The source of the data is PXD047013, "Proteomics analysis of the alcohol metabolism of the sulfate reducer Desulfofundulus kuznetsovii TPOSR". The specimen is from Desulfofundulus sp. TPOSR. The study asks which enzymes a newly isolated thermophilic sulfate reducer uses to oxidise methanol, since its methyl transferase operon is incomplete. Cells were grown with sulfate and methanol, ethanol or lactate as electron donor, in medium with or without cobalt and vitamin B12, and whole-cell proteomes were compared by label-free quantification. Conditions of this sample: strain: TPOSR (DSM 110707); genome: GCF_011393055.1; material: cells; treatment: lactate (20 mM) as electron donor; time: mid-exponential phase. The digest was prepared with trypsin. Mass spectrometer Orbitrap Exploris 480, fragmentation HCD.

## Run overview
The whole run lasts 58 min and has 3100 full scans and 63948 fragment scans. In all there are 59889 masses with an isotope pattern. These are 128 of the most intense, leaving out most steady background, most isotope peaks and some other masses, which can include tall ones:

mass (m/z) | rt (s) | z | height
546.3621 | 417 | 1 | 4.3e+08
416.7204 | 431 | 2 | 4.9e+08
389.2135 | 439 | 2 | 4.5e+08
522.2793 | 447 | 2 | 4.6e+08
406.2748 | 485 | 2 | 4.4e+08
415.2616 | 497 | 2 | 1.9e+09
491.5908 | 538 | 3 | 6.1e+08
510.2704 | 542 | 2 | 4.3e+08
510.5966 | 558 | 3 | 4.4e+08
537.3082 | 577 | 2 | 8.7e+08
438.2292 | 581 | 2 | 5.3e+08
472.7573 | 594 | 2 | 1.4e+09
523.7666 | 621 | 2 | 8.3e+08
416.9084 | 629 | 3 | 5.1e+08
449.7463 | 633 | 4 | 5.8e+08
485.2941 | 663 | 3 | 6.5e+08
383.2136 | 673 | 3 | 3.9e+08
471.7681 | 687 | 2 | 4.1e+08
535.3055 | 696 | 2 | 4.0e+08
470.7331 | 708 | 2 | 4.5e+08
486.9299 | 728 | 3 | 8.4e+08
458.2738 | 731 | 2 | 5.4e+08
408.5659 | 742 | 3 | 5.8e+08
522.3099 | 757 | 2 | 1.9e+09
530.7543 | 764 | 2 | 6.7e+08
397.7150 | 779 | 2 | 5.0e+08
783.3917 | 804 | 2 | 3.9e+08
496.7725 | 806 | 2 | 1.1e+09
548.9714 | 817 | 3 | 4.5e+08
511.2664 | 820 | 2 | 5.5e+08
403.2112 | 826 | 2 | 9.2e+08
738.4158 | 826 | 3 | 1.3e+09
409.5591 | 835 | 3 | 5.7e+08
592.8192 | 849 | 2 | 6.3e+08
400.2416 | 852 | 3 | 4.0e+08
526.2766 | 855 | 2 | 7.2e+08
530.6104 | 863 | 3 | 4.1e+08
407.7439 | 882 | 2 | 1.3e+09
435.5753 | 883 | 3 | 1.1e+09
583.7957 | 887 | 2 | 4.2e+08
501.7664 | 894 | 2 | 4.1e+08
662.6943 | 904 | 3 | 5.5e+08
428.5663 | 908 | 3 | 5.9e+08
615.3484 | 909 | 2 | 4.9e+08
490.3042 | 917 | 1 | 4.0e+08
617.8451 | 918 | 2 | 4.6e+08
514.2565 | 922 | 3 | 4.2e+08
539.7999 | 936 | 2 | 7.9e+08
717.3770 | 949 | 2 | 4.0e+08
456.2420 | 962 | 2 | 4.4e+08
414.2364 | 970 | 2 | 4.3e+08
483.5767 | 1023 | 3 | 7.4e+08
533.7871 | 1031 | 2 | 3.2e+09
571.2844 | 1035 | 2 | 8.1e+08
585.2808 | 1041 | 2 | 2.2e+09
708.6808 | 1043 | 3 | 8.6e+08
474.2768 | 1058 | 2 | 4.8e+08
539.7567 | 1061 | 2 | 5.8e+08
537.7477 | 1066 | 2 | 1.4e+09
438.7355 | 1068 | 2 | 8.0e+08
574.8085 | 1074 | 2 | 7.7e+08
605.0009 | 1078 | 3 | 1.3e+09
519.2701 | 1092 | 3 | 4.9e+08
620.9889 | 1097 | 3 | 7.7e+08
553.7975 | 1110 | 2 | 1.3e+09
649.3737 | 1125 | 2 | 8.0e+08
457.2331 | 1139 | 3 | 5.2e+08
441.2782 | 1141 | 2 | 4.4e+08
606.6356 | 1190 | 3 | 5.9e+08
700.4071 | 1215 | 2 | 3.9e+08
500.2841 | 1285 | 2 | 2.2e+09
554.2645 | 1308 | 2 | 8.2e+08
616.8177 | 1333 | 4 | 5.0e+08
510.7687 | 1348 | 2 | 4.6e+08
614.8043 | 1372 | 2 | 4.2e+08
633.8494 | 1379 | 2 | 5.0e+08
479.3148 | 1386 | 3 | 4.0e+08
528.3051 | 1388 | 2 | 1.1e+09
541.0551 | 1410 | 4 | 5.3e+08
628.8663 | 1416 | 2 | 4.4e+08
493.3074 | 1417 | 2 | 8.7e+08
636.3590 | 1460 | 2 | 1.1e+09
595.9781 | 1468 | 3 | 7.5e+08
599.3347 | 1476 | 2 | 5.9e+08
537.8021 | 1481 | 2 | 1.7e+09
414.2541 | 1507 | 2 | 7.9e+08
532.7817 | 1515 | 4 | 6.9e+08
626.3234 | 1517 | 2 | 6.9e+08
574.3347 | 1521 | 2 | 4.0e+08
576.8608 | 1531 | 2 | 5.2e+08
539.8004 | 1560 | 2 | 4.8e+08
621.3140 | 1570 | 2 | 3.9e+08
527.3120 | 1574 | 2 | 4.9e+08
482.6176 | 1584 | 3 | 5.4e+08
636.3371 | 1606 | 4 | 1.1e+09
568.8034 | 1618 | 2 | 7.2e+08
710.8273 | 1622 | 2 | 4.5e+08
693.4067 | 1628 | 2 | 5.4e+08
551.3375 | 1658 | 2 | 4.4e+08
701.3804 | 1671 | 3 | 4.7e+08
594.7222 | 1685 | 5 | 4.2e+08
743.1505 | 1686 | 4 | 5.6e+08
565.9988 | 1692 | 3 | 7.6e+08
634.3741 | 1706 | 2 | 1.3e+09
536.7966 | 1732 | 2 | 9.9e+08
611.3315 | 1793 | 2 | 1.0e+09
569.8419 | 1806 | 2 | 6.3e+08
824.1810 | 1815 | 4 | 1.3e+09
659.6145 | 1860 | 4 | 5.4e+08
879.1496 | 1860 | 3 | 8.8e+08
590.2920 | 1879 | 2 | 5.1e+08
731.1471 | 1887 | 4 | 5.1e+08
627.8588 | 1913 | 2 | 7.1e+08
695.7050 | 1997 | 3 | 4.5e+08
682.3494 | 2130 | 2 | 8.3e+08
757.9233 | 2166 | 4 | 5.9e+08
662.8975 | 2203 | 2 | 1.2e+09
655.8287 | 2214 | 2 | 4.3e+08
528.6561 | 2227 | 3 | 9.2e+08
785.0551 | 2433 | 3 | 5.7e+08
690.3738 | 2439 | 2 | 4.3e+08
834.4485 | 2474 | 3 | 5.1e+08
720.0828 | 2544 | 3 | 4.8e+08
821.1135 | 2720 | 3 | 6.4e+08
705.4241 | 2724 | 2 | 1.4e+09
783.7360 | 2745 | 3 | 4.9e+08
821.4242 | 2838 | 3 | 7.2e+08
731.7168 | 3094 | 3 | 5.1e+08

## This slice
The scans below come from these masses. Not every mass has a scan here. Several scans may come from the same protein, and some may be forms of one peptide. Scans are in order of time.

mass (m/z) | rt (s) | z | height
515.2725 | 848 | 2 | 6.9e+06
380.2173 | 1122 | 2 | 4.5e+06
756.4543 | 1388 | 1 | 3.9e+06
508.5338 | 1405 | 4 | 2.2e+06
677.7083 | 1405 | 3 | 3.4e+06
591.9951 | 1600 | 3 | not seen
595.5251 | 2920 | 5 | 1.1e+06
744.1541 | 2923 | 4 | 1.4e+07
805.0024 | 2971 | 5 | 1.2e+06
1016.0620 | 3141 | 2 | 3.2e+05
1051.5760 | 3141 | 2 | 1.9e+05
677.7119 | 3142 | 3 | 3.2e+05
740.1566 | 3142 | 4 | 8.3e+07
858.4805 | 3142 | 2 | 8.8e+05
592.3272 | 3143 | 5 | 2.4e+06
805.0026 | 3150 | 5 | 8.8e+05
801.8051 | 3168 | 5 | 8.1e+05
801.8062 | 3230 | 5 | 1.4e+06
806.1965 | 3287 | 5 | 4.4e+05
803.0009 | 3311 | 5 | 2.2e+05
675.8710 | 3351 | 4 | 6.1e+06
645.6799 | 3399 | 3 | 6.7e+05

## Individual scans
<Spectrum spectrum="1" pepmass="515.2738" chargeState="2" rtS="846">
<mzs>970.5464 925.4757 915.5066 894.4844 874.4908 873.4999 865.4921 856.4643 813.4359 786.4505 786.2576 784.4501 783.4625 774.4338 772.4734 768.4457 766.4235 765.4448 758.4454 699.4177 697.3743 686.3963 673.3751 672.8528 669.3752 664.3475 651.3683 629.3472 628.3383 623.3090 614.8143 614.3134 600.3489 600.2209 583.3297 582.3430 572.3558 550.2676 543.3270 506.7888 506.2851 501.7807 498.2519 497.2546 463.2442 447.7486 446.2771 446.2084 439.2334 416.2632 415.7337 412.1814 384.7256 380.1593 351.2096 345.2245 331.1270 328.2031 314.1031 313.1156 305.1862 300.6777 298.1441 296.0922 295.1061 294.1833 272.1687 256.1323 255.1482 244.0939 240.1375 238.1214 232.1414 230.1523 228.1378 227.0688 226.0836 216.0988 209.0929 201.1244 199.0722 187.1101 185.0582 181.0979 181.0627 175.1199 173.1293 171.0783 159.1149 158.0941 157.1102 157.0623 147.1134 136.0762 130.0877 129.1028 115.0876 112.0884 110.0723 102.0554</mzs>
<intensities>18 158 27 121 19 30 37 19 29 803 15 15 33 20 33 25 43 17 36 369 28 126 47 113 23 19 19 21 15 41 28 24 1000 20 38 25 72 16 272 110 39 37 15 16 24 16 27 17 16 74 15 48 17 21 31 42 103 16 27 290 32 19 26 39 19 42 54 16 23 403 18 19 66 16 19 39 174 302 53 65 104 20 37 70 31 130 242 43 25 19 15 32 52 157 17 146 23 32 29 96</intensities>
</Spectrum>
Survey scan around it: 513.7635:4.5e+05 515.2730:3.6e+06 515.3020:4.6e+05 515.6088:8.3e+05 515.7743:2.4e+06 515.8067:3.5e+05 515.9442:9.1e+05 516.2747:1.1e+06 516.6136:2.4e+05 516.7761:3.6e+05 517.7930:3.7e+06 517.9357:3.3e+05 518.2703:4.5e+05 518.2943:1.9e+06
Peptide candidates:
#1 NESVGPTIGR [99%]
Ions assigned: y1 (175.12), y2 (232.14), y3 (345.22), y4 (446.28), y5 (543.33), y5++ (272.17), y6 (600.35), y6++ (300.68), y7 (699.42), y8 (786.45), b2 (244.09), b3 (331.13), y1-H2O (157.11), y1-NH3 (158.09), y3-NH3 (328.20), y6-H2O (582.34), y8-H2O (768.45), y8-H2O++ (384.73), b2-H2O (226.08), b2-NH3 (227.07), b3-H2O (313.12), b3-NH3 (314.10), b4-H2O (412.18), a2 (216.10), int. SV-CO (159.11), int. SV (187.11), int. GPT-H2O (238.12), int. GPT (256.13), imm E (102.06), imm R-NH3 (112.09)

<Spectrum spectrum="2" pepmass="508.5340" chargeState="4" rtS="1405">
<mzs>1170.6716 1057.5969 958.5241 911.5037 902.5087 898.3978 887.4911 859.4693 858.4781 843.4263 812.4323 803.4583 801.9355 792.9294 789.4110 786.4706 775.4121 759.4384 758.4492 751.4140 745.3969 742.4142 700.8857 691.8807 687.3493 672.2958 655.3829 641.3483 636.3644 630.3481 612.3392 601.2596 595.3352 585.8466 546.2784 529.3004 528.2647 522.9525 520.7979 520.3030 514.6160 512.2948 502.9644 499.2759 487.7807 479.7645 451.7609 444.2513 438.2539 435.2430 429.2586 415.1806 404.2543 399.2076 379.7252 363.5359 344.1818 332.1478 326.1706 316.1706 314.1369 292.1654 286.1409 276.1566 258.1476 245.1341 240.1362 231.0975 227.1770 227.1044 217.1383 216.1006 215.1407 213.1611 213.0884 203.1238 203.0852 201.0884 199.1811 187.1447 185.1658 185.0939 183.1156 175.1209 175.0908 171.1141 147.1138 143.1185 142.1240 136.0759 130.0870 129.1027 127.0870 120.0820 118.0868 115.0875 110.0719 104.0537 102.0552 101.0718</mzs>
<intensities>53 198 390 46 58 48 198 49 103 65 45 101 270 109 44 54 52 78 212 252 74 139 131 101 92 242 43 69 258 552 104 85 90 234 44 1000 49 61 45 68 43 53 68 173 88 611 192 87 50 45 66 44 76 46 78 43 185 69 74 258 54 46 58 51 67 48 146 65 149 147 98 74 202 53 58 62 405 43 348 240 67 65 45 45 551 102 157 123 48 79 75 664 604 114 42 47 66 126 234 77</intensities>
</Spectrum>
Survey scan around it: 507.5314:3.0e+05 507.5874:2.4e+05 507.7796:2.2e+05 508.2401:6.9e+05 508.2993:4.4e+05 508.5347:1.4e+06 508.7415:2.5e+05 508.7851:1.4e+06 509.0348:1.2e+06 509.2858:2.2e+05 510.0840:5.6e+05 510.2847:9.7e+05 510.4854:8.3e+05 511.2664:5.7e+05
Peptide candidates:
#1 AMILTTETLVAEKPEKEK [99%]
Ions assigned: y1 (147.11), y2 (276.16), y3 (404.25), y5 (630.35), y6 (758.45), y6++ (379.73), y7 (887.49), y7++ (444.25), y8 (958.52), y8++ (479.76), y9 (1057.60), y9++ (529.30), y10 (1170.67), y10++ (585.85), y11++ (636.36), y12++ (700.89), y13++ (751.41), y14++ (801.94), y15++ (858.48), b2 (203.09), b3 (316.17), b4 (429.26), y1-H2O (129.10), y1-NH3 (130.09), y2-H2O (258.15), y5-H2O (612.34), y7-H2O++ (435.24), y9-H2O++ (520.30), y12-H2O++ (691.88), y13-H2O++ (742.41), y14-H2O++ (792.93), b5-H2O (512.29), b8-H2O (843.43), a2 (175.09), int. VA-CO (143.12), int. VA (171.11), int. LV-CO (185.17), int. LT-CO (187.14), int. IL-CO (199.18), int. AE (201.09), int. TE-H2O (213.09), int. LV (213.16), int. LT (215.14), int. MI-CO (217.14), int. PE (227.10), int. IL (227.18), int. TE (231.10), int. MI (245.13), int. TTE-H2O (314.14), int. ETL-H2O (326.17), int. TTE (332.15), int. ETL (344.18), imm E (102.06), imm M (104.05)

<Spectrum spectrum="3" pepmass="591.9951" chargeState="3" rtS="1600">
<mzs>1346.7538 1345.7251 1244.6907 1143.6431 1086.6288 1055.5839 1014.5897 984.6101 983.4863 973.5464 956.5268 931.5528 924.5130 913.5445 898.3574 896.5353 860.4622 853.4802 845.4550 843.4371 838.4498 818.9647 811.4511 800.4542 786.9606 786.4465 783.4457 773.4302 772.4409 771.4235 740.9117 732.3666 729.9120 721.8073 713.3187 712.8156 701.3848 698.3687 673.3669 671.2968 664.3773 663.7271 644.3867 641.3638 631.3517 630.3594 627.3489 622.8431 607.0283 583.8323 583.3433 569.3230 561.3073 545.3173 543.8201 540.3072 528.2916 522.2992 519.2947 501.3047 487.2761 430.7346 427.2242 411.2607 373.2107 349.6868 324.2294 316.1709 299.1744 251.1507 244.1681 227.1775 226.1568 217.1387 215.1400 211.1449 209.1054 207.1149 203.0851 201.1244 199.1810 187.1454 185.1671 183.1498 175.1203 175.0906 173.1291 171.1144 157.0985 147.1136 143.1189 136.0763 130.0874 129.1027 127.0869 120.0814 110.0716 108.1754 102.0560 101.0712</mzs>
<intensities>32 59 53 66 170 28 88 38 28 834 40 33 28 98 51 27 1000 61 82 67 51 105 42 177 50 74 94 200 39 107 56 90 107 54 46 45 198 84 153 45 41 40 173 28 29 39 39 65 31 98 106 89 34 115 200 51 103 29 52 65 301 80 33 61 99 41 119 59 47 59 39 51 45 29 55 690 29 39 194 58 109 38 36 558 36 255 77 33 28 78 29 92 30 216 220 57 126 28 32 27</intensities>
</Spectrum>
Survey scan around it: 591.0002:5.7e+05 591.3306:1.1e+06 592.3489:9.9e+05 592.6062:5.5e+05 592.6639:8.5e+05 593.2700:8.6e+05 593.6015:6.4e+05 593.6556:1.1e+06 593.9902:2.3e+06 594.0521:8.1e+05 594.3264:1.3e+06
Compared with scan 2, this peptide measures about 257.14 Da lighter. The peaks in common include scan 2's b2, b3 and y1. Shifted by that mass: that scan's y5 to 373.21 (y3 here), y6 to 501.30 (y4 here), y8 to 701.38 (y6 here), y9 to 800.45 (y7 here), y10 to 913.54 (y8 here).
Peptide candidates:
#1 AMILTTETLVAEKPEK [98%]
Ions assigned: y1 (147.11), y3 (373.21), y4 (501.30), y6 (701.38), y7 (800.45), y8 (913.54), y9 (1014.59), y10 (1143.64), y11 (1244.69), y11++ (622.84), y12 (1345.73), y12++ (673.37), y13++ (729.91), y14++ (786.45), b2 (203.09), b3 (316.17), b6 (631.35), y1-H2O (129.10), y1-NH3 (130.09), b8-H2O (843.44), b9-H2O (956.53), b10-H2O (1055.58), b14-H2O++ (740.91), a2 (175.09), imm E (102.06)

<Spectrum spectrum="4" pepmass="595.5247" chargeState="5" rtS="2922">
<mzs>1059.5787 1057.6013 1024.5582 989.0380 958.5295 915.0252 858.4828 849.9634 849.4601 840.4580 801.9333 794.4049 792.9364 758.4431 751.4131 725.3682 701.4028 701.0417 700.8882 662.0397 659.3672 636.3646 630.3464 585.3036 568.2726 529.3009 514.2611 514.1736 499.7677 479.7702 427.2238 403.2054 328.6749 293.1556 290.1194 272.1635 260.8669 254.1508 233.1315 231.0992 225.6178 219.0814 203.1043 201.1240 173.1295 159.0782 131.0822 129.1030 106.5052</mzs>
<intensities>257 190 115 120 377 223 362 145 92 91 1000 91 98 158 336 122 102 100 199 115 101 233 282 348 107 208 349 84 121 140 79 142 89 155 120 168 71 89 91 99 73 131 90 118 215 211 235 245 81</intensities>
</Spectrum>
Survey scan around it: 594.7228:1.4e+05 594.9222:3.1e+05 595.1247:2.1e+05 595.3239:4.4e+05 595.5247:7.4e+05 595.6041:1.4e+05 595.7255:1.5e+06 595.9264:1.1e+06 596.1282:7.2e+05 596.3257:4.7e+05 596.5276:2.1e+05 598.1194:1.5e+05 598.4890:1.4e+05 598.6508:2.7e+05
Compared with scan 2, the neutral mass is about 942.48 Da heavier. Recurring here: that scan's y8++, y9, y9++, y11++, y12++, y13++, y14++ and y15++.
Peptide candidates:
#1 SALQNAASIAAM(+15.99)ILTTETLVAEKPEKEK [99%]
Ions assigned: y5 (630.35), y6 (758.44), y8 (958.53), y8++ (479.77), y9 (1057.60), y9++ (529.30), y11++ (636.36), y12++ (700.89), y13++ (751.41), y14++ (801.93), y15++ (858.48), y16++ (915.03), y17+++ (659.37), y19++ (1059.58), b2 (159.08), b3 (272.16), b5 (514.26), b6 (585.30), y1-H2O (129.10), y14-H2O++ (792.94), y15-H2O++ (849.46), y15-NH3++ (849.96), b3-H2O (254.15), b6-NH3 (568.27), b8-H2O (725.37), a2 (131.08), int. SI-CO (173.13), int. SI (201.12), int. TT (203.10), int. AM(+15.99) (219.08), int. TE (231.10), int. AAM(+15.99) (290.12), int. IAAM(+15.99) (403.21)

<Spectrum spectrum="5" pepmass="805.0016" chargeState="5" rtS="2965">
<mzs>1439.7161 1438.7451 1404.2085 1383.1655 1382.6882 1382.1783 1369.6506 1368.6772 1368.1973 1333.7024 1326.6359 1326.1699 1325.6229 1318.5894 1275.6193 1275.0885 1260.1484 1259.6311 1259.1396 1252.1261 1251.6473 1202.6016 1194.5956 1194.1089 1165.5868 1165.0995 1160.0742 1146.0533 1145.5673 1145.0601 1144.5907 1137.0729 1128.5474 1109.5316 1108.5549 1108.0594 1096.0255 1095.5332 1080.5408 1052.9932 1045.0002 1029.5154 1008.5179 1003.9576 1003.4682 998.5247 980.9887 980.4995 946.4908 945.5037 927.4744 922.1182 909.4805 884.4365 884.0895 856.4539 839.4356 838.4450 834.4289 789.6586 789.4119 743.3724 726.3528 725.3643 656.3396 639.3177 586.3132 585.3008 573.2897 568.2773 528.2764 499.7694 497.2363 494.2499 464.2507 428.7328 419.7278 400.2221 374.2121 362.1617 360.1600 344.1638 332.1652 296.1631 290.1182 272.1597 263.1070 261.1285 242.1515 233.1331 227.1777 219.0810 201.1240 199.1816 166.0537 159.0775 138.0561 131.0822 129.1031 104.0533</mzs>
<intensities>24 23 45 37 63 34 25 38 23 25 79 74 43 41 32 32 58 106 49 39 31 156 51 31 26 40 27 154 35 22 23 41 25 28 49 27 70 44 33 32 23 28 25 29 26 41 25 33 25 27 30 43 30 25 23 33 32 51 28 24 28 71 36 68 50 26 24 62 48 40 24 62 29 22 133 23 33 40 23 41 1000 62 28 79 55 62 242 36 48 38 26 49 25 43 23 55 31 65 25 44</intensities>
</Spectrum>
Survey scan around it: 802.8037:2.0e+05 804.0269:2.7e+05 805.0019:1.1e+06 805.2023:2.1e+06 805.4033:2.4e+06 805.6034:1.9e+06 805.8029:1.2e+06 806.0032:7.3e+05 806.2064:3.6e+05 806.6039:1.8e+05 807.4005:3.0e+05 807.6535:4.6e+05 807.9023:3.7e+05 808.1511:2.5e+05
Compared with scan 4, the neutral mass is about 1047.38 Da heavier. Recurring here: scan 4's b2, b3 and b6. Moved by the same mass, divided by the ion's charge: scan 4's y8++ to 1003.47 (y19++ here), y9++ to 1052.99 (y20++ here), y11++ to 1160.07 (y22++ here), y13++ to 1275.09 (y24++ here), y14++ to 1325.62 (y25++ here).
Peptide candidates:
#1 SALQNAASIAAM(+15.99)ILTTETLVAEKPEKEKDTGMGGGMPPM(+15.99) [99%]
Ions assigned: y1 (166.05), y2 (263.11), y3 (360.16), y19++ (1003.47), y20++ (1052.99), y21++ (1109.53), y22++ (1160.07), y24++ (1275.09), y25++ (1325.62), y25+++ (884.09), y26++ (1382.18), b2 (159.08), b3 (272.16), b4 (400.22), b6 (585.30), b7 (656.34), b8 (743.37), b9 (856.45), b10 (927.47), b11 (998.52), b12 (1145.57), y3-CH4SO (296.16), b5-NH3 (497.24), b6-NH3 (568.28), b7-NH3 (639.32), b8-H2O (725.36), b8-NH3 (726.35), b9-H2O (838.45), b9-NH3 (839.44), b10-H2O (909.48), b12-NH3 (1128.55), a2 (131.08), int. IL-CO (199.18), int. SI (201.12), int. AM(+15.99) (219.08), int. IL (227.18), int. M(+15.99)I-CO (233.13), int. LQ (242.15), int. M(+15.99)I (261.13), int. AAM(+15.99) (290.12), int. AM(+15.99)I (332.17), int. M(+15.99)IL (374.21), imm M (104.05), y26++ isotope (1382.69)

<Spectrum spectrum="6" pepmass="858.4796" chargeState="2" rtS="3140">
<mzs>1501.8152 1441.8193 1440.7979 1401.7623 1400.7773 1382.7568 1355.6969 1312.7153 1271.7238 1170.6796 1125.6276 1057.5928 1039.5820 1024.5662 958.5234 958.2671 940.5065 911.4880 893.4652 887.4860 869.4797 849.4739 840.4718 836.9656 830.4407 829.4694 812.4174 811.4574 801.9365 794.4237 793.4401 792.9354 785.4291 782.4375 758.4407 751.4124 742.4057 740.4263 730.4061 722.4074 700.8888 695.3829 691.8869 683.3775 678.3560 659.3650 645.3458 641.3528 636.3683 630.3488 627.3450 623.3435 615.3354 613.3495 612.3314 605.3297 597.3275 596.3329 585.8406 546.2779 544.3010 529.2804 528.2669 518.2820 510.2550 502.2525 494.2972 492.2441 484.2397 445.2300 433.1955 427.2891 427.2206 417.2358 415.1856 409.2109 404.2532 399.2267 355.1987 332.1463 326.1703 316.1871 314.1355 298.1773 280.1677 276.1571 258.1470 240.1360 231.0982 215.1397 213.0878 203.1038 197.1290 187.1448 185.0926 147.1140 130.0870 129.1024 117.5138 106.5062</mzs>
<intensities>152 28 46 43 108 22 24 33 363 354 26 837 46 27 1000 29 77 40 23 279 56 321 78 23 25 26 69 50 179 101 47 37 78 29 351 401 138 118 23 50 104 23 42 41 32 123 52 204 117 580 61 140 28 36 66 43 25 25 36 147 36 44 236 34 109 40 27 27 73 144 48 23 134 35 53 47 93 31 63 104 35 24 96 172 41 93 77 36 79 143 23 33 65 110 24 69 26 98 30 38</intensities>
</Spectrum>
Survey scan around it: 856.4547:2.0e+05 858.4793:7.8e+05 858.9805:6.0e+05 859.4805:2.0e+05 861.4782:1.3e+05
Compared with scan 2, this peptide measures about 315.16 Da lighter. The peaks in common include scan 2's y7, y9, y10, y10++, y11++, y12++, y13++ and y14++.
Peptide candidates:
#1 LTTETLVAEKPEKEK [99%]
Ions assigned: y1 (147.11), y2 (276.16), y3 (404.25), y5 (630.35), y7 (887.49), y9 (1057.59), y10 (1170.68), y10++ (585.84), y11 (1271.72), y11++ (636.37), y12 (1400.78), y12++ (700.89), y13 (1501.82), y13++ (751.41), y14++ (801.94), b2 (215.14), b3 (316.19), b4 (445.23), b5 (546.28), b6 (659.37), b7 (758.44), b8 (829.47), b9 (958.52), b12 (1312.72), b13 (1440.80), b14++ (785.43), y1-H2O (129.10), y1-NH3 (130.09), y2-H2O (258.15), y5-H2O (612.33), y7-H2O (869.48), y9-H2O (1039.58), y12-H2O (1382.76), y12-H2O++ (691.89), y13-H2O++ (742.41), y14-H2O++ (792.94), b2-H2O (197.13), b3-H2O (298.18), b4-H2O (427.22), b5-H2O (528.27), b6-H2O (641.35), b7-H2O (740.43), b8-H2O (811.46), b9-H2O (940.51), a2 (187.14), a4 (417.24), a5 (518.28), precursor-H2O++ (849.47), int. TT-H2O (185.09), int. TT (203.10), int. TE-H2O (213.09), int. TE (231.10), int. TTE-H2O (314.14), int. TTE (332.15), int. EKP (355.20), int. TTET (433.20), int. EKPE (484.24), y14-H2O++ isotope (793.44)

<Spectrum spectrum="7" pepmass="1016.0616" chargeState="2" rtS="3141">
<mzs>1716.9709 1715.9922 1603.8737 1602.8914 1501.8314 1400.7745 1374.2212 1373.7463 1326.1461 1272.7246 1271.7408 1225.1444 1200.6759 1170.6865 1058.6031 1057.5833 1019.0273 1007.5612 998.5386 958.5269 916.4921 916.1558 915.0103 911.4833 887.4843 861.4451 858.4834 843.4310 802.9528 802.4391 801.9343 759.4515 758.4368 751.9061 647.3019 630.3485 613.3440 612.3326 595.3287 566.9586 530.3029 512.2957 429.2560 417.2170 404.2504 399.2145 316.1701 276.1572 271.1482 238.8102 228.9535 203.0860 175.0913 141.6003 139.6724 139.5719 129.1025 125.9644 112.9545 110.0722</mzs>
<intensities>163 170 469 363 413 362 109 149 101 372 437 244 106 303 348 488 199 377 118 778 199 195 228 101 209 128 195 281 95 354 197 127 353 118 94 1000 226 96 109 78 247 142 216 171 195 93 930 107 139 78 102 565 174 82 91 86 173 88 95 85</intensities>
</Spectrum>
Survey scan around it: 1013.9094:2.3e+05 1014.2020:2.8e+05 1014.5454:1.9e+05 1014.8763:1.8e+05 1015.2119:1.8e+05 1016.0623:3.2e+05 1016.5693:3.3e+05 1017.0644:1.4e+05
The same neutral mass as scan 2, at another charge, but 29 min later. The peaks in common include scan 2's y5, y6, y7, y8, y9, y10, y14++ and y15++.
Peptide candidates:
#1 AMILTTETLVAEKPEKEK [99%]
Ions assigned: y2 (276.16), y3 (404.25), y5 (630.35), y6 (758.44), y7 (887.48), y8 (958.53), y9 (1057.58), y10 (1170.69), y11 (1271.74), y12 (1400.77), y13 (1501.83), y14 (1602.89), y14++ (801.93), y15++ (858.48), y16++ (915.01), b2 (203.09), b3 (316.17), b4 (429.26), b5 (530.30), b8 (861.45), y1-H2O (129.10), y5-H2O (612.33), b5-H2O (512.30), b6-H2O (613.34), b8-H2O (843.43), a2 (175.09), precursor-NH3++ (1007.56), y14++ isotope (802.44)

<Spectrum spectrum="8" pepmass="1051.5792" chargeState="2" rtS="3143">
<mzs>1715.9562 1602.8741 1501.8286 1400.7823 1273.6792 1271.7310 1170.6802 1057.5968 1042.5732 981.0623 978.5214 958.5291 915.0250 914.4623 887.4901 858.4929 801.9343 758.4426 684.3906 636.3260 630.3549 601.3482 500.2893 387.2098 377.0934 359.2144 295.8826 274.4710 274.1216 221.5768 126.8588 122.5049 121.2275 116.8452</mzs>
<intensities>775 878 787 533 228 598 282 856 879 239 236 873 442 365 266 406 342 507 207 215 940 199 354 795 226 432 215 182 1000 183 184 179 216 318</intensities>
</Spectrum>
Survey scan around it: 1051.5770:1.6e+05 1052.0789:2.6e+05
Relative to scan 7, this peptide measures about 71.04 Da heavier. The two peak together, so the shorter may have broken off the longer in the ion source. The peaks in common include that scan's y10, y11, y12, y13, y14, y14++, y15++ and y16++. Shifted by that mass: scan 7's b2 to 274.12 (b3 here), b3 to 387.21 (b4 here), b4 to 500.29 (b5 here), b5 to 601.35 (b6 here).
Peptide candidates:
#1 AAMILTTETLVAEKPEKEK [99%]
Ions assigned: y5 (630.35), y6 (758.44), y7 (887.49), y8 (958.53), y9 (1057.60), y10 (1170.68), y11 (1271.73), y12 (1400.78), y13 (1501.83), y14 (1602.87), y14++ (801.93), y15 (1715.96), y15++ (858.49), y16++ (915.03), b3 (274.12), b4 (387.21), b5 (500.29), b6 (601.35), b18++ (978.52), b7-H2O (684.39), b9-H2O (914.46), a4 (359.21), precursor-H2O++ (1042.57)

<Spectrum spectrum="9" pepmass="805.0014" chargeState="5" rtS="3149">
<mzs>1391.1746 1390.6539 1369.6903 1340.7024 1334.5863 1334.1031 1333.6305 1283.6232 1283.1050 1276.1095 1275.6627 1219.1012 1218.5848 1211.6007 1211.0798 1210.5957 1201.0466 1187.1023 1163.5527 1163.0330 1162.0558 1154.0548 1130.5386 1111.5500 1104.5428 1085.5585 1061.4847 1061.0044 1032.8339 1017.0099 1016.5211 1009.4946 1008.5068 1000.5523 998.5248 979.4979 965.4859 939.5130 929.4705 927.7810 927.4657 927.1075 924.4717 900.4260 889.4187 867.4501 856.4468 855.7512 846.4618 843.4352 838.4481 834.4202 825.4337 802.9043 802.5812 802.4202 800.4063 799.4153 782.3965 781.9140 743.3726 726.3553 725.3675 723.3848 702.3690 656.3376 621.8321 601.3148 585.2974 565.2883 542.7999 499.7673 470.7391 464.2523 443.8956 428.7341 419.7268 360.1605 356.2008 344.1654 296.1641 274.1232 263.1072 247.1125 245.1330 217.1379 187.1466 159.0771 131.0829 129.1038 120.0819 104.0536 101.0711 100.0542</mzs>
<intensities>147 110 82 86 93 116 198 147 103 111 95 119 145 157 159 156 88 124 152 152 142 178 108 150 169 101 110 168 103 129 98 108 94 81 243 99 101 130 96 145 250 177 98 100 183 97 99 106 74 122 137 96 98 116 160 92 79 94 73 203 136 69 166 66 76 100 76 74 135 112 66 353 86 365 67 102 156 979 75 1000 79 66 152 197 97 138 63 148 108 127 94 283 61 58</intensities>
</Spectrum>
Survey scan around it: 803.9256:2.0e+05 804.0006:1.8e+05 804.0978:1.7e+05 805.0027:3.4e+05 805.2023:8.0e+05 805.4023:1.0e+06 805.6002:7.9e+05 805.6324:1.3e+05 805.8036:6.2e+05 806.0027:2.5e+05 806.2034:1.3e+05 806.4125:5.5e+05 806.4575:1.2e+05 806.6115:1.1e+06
Peptide candidates:
#1 SALQNAASIAAMILTTETLVAEKPEKEKDTGMGGGM(+15.99)PPM(+15.99) [30%]
#2 SALQNAASIAAMILTTETLVAEKPEKEKDTGM(+15.99)GGGMPPM(+15.99) [30%]
#3 SALQNAASIAAMILTTETLVAEKPEKEKDTGM(+15.99)GGGM(+15.99)PPM [30%]
Same sequence; the site is what is uncertain.
Ions assigned (top candidate): y2 (263.11), y3 (360.16), y20++ (1061.00), y24++ (1283.11), y24+++ (855.75), y25++ (1333.63), y25+++ (889.42), y26+++ (927.11), b2 (159.08), b6 (585.30), b7 (656.34), b8 (743.37), b9 (856.45), b11 (998.52), y3-CH4SO (296.16), b8-H2O (725.37), b8-NH3 (726.36), b9-H2O (838.45), b12-H2O (1111.55), a2 (131.08), int. AAM (274.12), imm Q (101.07), imm M (104.05)

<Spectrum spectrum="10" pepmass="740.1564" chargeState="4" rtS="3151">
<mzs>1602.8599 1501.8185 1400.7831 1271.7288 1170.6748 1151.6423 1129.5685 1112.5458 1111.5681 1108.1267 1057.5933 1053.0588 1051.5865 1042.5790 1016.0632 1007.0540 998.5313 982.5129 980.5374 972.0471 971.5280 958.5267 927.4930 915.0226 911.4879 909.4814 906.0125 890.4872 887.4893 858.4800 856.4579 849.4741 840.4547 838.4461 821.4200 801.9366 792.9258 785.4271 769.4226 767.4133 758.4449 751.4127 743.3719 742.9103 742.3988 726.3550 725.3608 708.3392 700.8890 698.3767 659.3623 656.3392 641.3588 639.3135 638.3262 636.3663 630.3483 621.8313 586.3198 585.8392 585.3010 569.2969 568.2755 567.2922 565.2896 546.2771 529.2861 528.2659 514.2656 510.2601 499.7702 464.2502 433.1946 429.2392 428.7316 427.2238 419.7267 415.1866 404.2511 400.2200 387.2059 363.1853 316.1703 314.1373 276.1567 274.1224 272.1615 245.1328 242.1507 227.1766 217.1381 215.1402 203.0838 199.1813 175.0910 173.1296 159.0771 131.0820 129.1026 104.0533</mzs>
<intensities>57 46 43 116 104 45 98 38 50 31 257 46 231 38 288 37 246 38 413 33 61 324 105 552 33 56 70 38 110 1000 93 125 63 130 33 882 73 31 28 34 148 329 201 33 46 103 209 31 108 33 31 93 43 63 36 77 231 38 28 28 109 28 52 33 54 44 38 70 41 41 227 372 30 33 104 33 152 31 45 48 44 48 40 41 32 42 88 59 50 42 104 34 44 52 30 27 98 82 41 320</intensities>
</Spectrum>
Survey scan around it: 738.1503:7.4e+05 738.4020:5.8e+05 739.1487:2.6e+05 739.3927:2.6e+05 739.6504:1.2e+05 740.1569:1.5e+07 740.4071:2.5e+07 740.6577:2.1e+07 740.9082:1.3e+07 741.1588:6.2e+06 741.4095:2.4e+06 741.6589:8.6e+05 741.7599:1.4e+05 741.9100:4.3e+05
Relative to scan 4, this peptide measures about 15.99 Da lighter. The peaks in common include that scan's y8, y9, y11++, y12++, y13++, y14++, y15++ and y16++. Moved by the same mass, divided by the ion's charge: that scan's y19++ to 1051.59.
Peptide candidates:
#1 SALQNAASIAAMILTTETLVAEKPEKEK [99%]
Ions assigned: y2 (276.16), y3 (404.25), y5 (630.35), y6 (758.44), y7 (887.49), y8 (958.53), y9 (1057.59), y10 (1170.67), y10++ (585.84), y11 (1271.73), y11++ (636.37), y12 (1400.78), y12++ (700.89), y13 (1501.82), y13++ (751.41), y14 (1602.86), y14++ (801.94), y15++ (858.48), y16++ (915.02), y17++ (980.54), y18++ (1016.06), y19++ (1051.59), y20++ (1108.13), y21++ (1151.64), b2 (159.08), b3 (272.16), b4 (400.22), b5 (514.27), b6 (585.30), b7 (656.34), b8 (743.37), b9 (856.46), b10 (927.49), b11 (998.53), b12 (1129.57), y1-H2O (129.10), y13-H2O++ (742.40), y14-H2O++ (792.93), y15-H2O++ (849.47), y16-H2O++ (906.01), y17-H2O++ (971.53), y18-H2O++ (1007.05), y19-H2O++ (1042.58), b6-H2O (567.29), b6-NH3 (568.28), b7-H2O (638.33), b7-NH3 (639.31), b8-H2O (725.36), b9-H2O (838.45), b10-H2O (909.48), b12-H2O (1111.57), b12-NH3 (1112.55), a2 (131.08), int. AM-CO (175.09), int. IL-CO (199.18), int. AM (203.08), int. LT (215.14), int. MI-CO (217.14), int. IL (227.18), int. LQ (242.15), int. MI (245.13), int. AAM (274.12), int. AMI (316.17), int. IAAM (387.21), int. TTET (433.19), imm M (104.05)

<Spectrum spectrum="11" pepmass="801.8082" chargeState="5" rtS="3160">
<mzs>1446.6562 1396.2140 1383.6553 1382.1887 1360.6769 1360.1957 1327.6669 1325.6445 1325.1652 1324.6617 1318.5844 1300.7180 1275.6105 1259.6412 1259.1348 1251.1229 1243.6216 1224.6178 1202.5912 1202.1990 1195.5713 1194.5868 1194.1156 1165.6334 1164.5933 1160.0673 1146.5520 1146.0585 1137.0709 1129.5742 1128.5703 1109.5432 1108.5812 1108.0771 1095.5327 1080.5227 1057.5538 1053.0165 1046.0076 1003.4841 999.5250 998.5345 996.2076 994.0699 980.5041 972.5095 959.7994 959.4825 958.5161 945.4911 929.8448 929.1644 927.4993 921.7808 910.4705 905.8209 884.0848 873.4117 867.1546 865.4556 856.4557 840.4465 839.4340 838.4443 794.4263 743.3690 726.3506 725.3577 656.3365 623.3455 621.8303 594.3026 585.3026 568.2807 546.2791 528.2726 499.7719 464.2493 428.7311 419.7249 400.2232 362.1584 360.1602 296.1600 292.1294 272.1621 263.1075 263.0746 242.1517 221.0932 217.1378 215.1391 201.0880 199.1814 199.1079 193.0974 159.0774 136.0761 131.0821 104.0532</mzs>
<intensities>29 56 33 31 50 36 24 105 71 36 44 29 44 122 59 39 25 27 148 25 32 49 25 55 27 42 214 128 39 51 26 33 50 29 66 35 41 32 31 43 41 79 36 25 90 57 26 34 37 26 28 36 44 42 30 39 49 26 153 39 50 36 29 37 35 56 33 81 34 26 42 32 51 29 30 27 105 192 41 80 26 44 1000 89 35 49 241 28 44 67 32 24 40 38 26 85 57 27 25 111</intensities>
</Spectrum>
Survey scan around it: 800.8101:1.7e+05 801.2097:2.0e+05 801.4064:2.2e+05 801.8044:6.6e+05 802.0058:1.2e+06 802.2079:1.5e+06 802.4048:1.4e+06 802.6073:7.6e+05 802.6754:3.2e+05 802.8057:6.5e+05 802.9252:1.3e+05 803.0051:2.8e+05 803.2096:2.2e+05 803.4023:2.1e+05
Compared with scan 5, the neutral mass is about 15.97 Da lighter. Shared peaks include scan 5's y2, y3, y20++, y21++, y22++, y25++, y25+++ and y26++.
Peptide candidates:
#1 SALQNAASIAAMILTTETLVAEKPEKEKDTGMGGGMPPM(+15.99) [90%]
Ions assigned: y2 (263.11), y3 (360.16), y20++ (1053.02), y21++ (1109.54), y22++ (1160.07), y25++ (1325.64), y25+++ (884.08), y26++ (1382.19), y26+++ (921.78), y27+++ (959.48), y34+++ (1164.59), y35+++ (1202.59), b2 (159.08), b3 (272.16), b4 (400.22), b6 (585.30), b7 (656.34), b8 (743.37), b9 (856.46), b10 (927.50), b11 (998.53), b12 (1129.57), y2-CH4SO (199.11), y3-CH4SO (296.16), b6-NH3 (568.28), b8-H2O (725.36), b8-NH3 (726.35), b9-H2O (838.44), b9-NH3 (839.43), b10-NH3 (910.47), b11-H2O (980.50), b13-H2O (1224.62), a2 (131.08), int. AE (201.09), int. LT (215.14), int. LQ (242.15), imm M (104.05)

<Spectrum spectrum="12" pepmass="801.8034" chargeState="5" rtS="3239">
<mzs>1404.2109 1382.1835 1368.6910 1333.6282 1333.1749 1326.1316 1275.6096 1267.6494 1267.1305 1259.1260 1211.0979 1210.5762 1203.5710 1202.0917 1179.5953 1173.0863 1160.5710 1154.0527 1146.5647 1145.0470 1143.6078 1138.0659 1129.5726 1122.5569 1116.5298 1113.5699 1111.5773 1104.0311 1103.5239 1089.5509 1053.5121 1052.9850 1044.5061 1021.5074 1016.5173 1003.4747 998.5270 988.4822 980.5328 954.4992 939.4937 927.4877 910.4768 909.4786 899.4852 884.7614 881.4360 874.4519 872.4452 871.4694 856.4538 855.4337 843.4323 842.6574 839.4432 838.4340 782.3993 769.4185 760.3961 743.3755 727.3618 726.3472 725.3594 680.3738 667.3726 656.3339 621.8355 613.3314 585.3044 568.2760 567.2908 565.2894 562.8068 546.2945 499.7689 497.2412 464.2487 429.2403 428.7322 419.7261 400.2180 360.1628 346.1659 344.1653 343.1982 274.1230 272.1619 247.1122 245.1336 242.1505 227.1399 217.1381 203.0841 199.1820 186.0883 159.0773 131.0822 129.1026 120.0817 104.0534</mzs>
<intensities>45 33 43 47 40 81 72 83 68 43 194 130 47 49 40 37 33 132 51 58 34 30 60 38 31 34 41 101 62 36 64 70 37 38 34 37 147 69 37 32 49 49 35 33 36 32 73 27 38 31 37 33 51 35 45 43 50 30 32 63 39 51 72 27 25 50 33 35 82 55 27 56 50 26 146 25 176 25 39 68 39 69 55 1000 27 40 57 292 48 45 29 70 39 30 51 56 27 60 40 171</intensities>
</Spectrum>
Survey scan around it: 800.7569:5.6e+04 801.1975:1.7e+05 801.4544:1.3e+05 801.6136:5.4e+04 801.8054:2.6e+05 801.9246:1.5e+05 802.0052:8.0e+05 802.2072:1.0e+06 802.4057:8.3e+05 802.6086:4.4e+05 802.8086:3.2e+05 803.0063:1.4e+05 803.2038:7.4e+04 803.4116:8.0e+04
Peptide candidates:
#1 SALQNAASIAAMILTTETLVAEKPEKEKDTGM(+15.99)GGGMPPM [45%]
#2 SALQNAASIAAMILTTETLVAEKPEKEKDTGMGGGM(+15.99)PPM [40%]
Same sequence; the site is what is uncertain.
Ions assigned (top candidate): y2 (247.11), y3 (344.17), y19++ (1003.47), y20++ (1052.99), y26++ (1382.18), b2 (159.08), b3 (272.16), b4 (400.22), b6 (585.30), b7 (656.33), b8 (743.38), b9 (856.45), b10 (927.49), b11 (998.53), b12 (1129.57), b28+++ (980.53), b5-NH3 (497.24), b6-H2O (567.29), b6-NH3 (568.28), b8-H2O (725.36), b8-NH3 (726.35), b9-H2O (838.43), b10-H2O (909.48), b10-NH3 (910.48), b12-H2O (1111.58), a2 (131.08), int. NA (186.09), int. AM (203.08), int. MI-CO (217.14), int. LQ (242.15), int. MI (245.13), int. AAM (274.12), int. AASI (343.20), int. PEKEKD (727.36), imm M (104.05), b9-H2O isotope (839.44)

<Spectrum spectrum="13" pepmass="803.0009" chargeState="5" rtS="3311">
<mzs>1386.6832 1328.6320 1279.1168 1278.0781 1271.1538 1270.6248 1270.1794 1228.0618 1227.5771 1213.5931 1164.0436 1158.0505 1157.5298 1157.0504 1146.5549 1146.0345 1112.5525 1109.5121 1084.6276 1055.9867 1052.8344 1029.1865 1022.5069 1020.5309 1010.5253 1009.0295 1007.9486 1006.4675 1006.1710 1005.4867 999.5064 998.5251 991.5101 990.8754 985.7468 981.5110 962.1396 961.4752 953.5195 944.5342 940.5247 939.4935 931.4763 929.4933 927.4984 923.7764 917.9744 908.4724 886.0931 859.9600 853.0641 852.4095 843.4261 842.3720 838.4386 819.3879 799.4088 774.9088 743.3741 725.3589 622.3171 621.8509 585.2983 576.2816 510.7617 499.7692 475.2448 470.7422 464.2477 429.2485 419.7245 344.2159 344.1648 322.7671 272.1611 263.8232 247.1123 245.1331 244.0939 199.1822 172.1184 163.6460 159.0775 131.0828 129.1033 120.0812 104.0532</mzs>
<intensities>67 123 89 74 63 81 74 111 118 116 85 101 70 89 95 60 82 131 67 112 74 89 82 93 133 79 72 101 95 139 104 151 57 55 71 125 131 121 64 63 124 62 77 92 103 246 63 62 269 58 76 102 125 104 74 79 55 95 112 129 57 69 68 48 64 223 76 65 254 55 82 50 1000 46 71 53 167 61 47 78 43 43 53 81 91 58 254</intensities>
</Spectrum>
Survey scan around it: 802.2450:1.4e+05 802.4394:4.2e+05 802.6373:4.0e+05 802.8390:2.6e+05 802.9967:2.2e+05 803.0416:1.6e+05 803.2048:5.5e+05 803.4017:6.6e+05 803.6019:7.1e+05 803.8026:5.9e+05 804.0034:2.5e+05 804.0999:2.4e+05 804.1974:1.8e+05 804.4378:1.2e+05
Peptide candidates:
#1 SALQNAASIAAMILTTETLVAEKPEKEKDTGMGGGMPPM with a sodium ion in place of a proton (+21.982 Da) (unlocalised) [40%]
#2 something else [60%]
Ions assigned: y2 (247.11), y3 (344.16), y16++ (842.37), y19++ (1006.47), y20++ (1055.99), y23++ (1227.58), y24++ (1278.08), y24+++ (852.41), y25++ (1328.63), y25+++ (886.09), y26+++ (923.78), y27+++ (961.48), b2 (159.08), b3 (272.16), b6 (585.30), b8 (743.37), b10 (927.50), b11 (998.53), b8-H2O (725.36), b9-H2O (838.44), b11-NH3 (981.51), b12-NH3 (1112.55), a2 (131.08), precursor-H2O^5 (799.41), int. MI (245.13), imm M (104.05)

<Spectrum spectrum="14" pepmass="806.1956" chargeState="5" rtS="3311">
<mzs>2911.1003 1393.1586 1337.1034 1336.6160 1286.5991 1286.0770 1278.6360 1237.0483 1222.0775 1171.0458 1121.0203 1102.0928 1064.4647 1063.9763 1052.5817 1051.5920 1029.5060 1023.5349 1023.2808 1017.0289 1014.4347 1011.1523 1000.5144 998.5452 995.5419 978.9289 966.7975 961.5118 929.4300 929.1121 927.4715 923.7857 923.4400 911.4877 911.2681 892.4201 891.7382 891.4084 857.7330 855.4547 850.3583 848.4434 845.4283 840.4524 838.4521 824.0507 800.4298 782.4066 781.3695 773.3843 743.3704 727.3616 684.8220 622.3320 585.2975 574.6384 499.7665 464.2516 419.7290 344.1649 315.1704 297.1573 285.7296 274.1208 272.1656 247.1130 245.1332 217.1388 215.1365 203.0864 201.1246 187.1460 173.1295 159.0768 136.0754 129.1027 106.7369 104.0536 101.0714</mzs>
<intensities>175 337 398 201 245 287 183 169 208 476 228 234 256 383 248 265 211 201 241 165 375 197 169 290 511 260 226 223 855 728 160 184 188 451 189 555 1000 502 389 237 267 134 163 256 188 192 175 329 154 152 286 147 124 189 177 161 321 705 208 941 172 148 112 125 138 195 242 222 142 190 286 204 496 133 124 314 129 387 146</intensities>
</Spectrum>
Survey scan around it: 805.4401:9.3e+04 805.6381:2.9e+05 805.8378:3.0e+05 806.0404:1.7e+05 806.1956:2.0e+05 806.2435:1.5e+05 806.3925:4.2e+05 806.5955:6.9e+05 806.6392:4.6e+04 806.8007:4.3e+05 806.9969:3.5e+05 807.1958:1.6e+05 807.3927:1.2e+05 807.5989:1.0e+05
Peptide candidates:
#1 SALQNAASIAAMILTTETLVAEKPEKEKDTGMGGGMPPM and a potassium ion in place of a proton (+37.956 Da), position not fixed by the fragments [40%]
#2 something else [60%]
Ions assigned: y2 (247.11), y3 (344.16), y16++ (850.36), y18++ (978.93), y19++ (1014.43), y20++ (1063.98), y22++ (1171.05), y23+++ (824.05), y24++ (1286.08), y24+++ (857.73), y25++ (1336.62), y25+++ (891.41), y26++ (1393.16), y26+++ (929.11), y27+++ (966.80), b2 (159.08), b3 (272.17), b6 (585.30), b8 (743.37), b10 (927.47), b11 (998.55), b9-H2O (838.45), imm Q (101.07), imm M (104.05), y25+++ isotope (891.74)

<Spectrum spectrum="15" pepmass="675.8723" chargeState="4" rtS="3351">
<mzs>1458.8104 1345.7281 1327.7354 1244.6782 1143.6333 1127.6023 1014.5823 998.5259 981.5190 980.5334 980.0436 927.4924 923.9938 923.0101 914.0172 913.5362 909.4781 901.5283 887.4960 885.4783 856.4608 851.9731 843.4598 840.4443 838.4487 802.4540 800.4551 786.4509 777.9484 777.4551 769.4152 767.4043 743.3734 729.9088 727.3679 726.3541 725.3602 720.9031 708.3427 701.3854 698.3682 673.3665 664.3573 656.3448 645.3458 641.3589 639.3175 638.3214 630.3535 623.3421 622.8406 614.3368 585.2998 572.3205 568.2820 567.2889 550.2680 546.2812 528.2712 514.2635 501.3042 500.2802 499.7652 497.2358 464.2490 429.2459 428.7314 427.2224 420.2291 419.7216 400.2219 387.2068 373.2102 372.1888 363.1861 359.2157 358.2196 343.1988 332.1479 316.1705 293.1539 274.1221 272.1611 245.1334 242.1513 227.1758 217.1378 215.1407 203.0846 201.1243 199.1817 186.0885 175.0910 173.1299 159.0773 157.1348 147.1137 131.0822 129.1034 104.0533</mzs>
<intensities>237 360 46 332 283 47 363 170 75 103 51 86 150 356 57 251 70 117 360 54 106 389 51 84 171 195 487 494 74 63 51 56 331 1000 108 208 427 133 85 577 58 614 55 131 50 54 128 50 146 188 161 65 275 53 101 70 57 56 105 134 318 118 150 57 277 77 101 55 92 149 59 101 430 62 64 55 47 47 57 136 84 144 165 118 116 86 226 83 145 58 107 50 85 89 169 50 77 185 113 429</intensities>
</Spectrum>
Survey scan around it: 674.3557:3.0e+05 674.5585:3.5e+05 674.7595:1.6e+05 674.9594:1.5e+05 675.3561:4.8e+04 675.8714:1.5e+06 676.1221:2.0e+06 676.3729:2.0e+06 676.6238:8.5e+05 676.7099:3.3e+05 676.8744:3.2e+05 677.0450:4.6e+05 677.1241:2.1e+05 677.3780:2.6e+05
Against scan 10, the neutral mass is about 257.14 Da lighter. Recurring here: that scan's b4, b5, b6, b7, b8, b9, b10 and b11. Moved by the same mass: that scan's y3 to 147.11 (y1 here), y5 to 373.21 (y3 here), y6 to 501.30 (y4 here), y7 to 630.35 (y5 here), y8 to 701.39 (y6 here).
Peptide candidates:
#1 SALQNAASIAAMILTTETLVAEKPEK [99%]
Ions assigned: y1 (147.11), y3 (373.21), y4 (501.30), y5 (630.35), y6 (701.39), y7 (800.46), y8 (913.54), y9 (1014.58), y10 (1143.63), y10++ (572.32), y11 (1244.68), y11++ (622.84), y12 (1345.73), y12++ (673.37), y13 (1458.81), y13++ (729.91), y14++ (786.45), y15++ (851.97), y16++ (887.50), y17++ (923.01), b2 (159.08), b3 (272.16), b4 (400.22), b5 (514.26), b6 (585.30), b7 (656.34), b8 (743.37), b9 (856.46), b10 (927.49), b11 (998.53), y1-H2O (129.10), y4-H2O++ (242.15), y11-NH3++ (614.34), y12-H2O++ (664.36), y13-H2O++ (720.90), y14-H2O++ (777.46), y14-NH3++ (777.95), y15-NH3++ (843.46), b5-NH3 (497.24), b6-H2O (567.29), b6-NH3 (568.28), b7-H2O (638.32), b7-NH3 (639.32), b8-H2O (725.36), b8-NH3 (726.35), b9-H2O (838.45), b10-H2O (909.48), a2 (131.08), int. SI-CO (173.13), int. AM-CO (175.09), int. NA (186.09), int. IL-CO (199.18), int. SI (201.12), int. AM (203.08), int. LT (215.14), int. MI-CO (217.14), int. IL (227.18), int. MI (245.13), int. AAM (274.12), int. AMI (316.17), int. TTE (332.15), int. AASI (343.20), int. MIL (358.22), int. IAAM (387.21), imm M (104.05), y11++ isotope (623.34)

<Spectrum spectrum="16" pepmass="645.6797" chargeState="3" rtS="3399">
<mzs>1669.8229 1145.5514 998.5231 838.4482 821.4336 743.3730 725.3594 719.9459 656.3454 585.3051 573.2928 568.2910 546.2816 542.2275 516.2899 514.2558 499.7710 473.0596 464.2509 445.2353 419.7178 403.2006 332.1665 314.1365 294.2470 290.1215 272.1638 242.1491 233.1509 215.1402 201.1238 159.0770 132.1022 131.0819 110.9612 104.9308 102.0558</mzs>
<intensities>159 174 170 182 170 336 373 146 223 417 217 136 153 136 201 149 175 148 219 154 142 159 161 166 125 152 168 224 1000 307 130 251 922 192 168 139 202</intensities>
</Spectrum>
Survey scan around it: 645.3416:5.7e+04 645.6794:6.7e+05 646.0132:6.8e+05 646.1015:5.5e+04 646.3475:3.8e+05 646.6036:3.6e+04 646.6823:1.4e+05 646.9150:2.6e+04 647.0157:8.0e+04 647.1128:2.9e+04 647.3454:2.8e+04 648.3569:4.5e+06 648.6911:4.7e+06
Compared with scan 4, the neutral mass is about 1038.57 Da lighter. Shared peaks include that scan's b2, b3, b5 and b6.
Peptide candidates:
#1 SALQNAASIAAM(+15.99)ILTTETL [99%]
Ions assigned: y1 (132.10), y2 (233.15), b2 (159.08), b3 (272.16), b5 (514.26), b6 (585.31), b7 (656.35), b8 (743.37), b11 (998.52), b12 (1145.55), y2-H2O (215.14), y4-H2O (445.24), y5-H2O (546.28), b8-H2O (725.36), b9-H2O (838.45), a2 (131.08), int. SI (201.12), int. LQ (242.15), int. AM(+15.99)I (332.17), int. IAAM(+15.99) (403.20), imm E (102.06)

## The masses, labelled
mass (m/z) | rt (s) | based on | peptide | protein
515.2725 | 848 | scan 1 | NESVGPTIGR | secF
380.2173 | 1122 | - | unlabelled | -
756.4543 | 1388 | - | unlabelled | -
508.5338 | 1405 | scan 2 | AMILTTETLVAEKPEKEK | groEL
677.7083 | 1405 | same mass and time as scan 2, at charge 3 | AMILTTETLVAEKPEKEK | groEL
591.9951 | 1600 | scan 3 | AMILTTETLVAEKPEK | groEL
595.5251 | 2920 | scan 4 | SALQNAASIAAM(+15.99)ILTTETLVAEKPEKEK | groEL
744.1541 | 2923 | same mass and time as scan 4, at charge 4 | SALQNAASIAAM(+15.99)ILTTETLVAEKPEKEK | groEL
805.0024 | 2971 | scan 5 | SALQNAASIAAM(+15.99)ILTTETLVAEKPEKEKDTGMGGGMPPM(+15.99) | groEL
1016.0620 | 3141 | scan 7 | AMILTTETLVAEKPEKEK | groEL
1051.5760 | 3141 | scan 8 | AAMILTTETLVAEKPEKEK | groEL
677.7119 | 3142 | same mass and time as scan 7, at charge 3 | AMILTTETLVAEKPEKEK | groEL
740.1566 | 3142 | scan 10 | SALQNAASIAAMILTTETLVAEKPEKEK | groEL
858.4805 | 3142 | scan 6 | LTTETLVAEKPEKEK | groEL
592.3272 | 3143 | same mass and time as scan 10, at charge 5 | SALQNAASIAAMILTTETLVAEKPEKEK | groEL
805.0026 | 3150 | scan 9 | SALQNAASIAAMILTTETLVAEKPEKEKDTGMGGGM(+15.99)PPM(+15.99) (site uncertain) | groEL
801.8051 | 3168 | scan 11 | SALQNAASIAAMILTTETLVAEKPEKEKDTGMGGGMPPM(+15.99) | groEL
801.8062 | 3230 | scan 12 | SALQNAASIAAMILTTETLVAEKPEKEKDTGM(+15.99)GGGMPPM (site uncertain) | groEL
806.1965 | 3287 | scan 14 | SALQNAASIAAMILTTETLVAEKPEKEKDTGMGGGMPPM + a potassium ion in place of a proton (+37.956 Da) (site open) (only a guess) | groEL, if the peptide is right
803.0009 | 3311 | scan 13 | SALQNAASIAAMILTTETLVAEKPEKEKDTGMGGGMPPM and a sodium ion in place of a proton (+21.982 Da), position not fixed by the fragments (only a guess) | groEL, if the peptide is right
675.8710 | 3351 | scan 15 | SALQNAASIAAMILTTETLVAEKPEK | groEL
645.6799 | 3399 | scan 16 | SALQNAASIAAM(+15.99)ILTTETL | groEL

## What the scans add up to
- Scans 2, 3, 4, 5, 6, 7, 8, 9, 10, 11, 12, 15 and 16: 8 peptides of Chaperonin GroEL (groEL, A0A1M6E6S5, Desulfofundulus thermosubterraneus). These scans cover residues 501-539 of its 539 residues. Scans 13 and 14 may belong here too.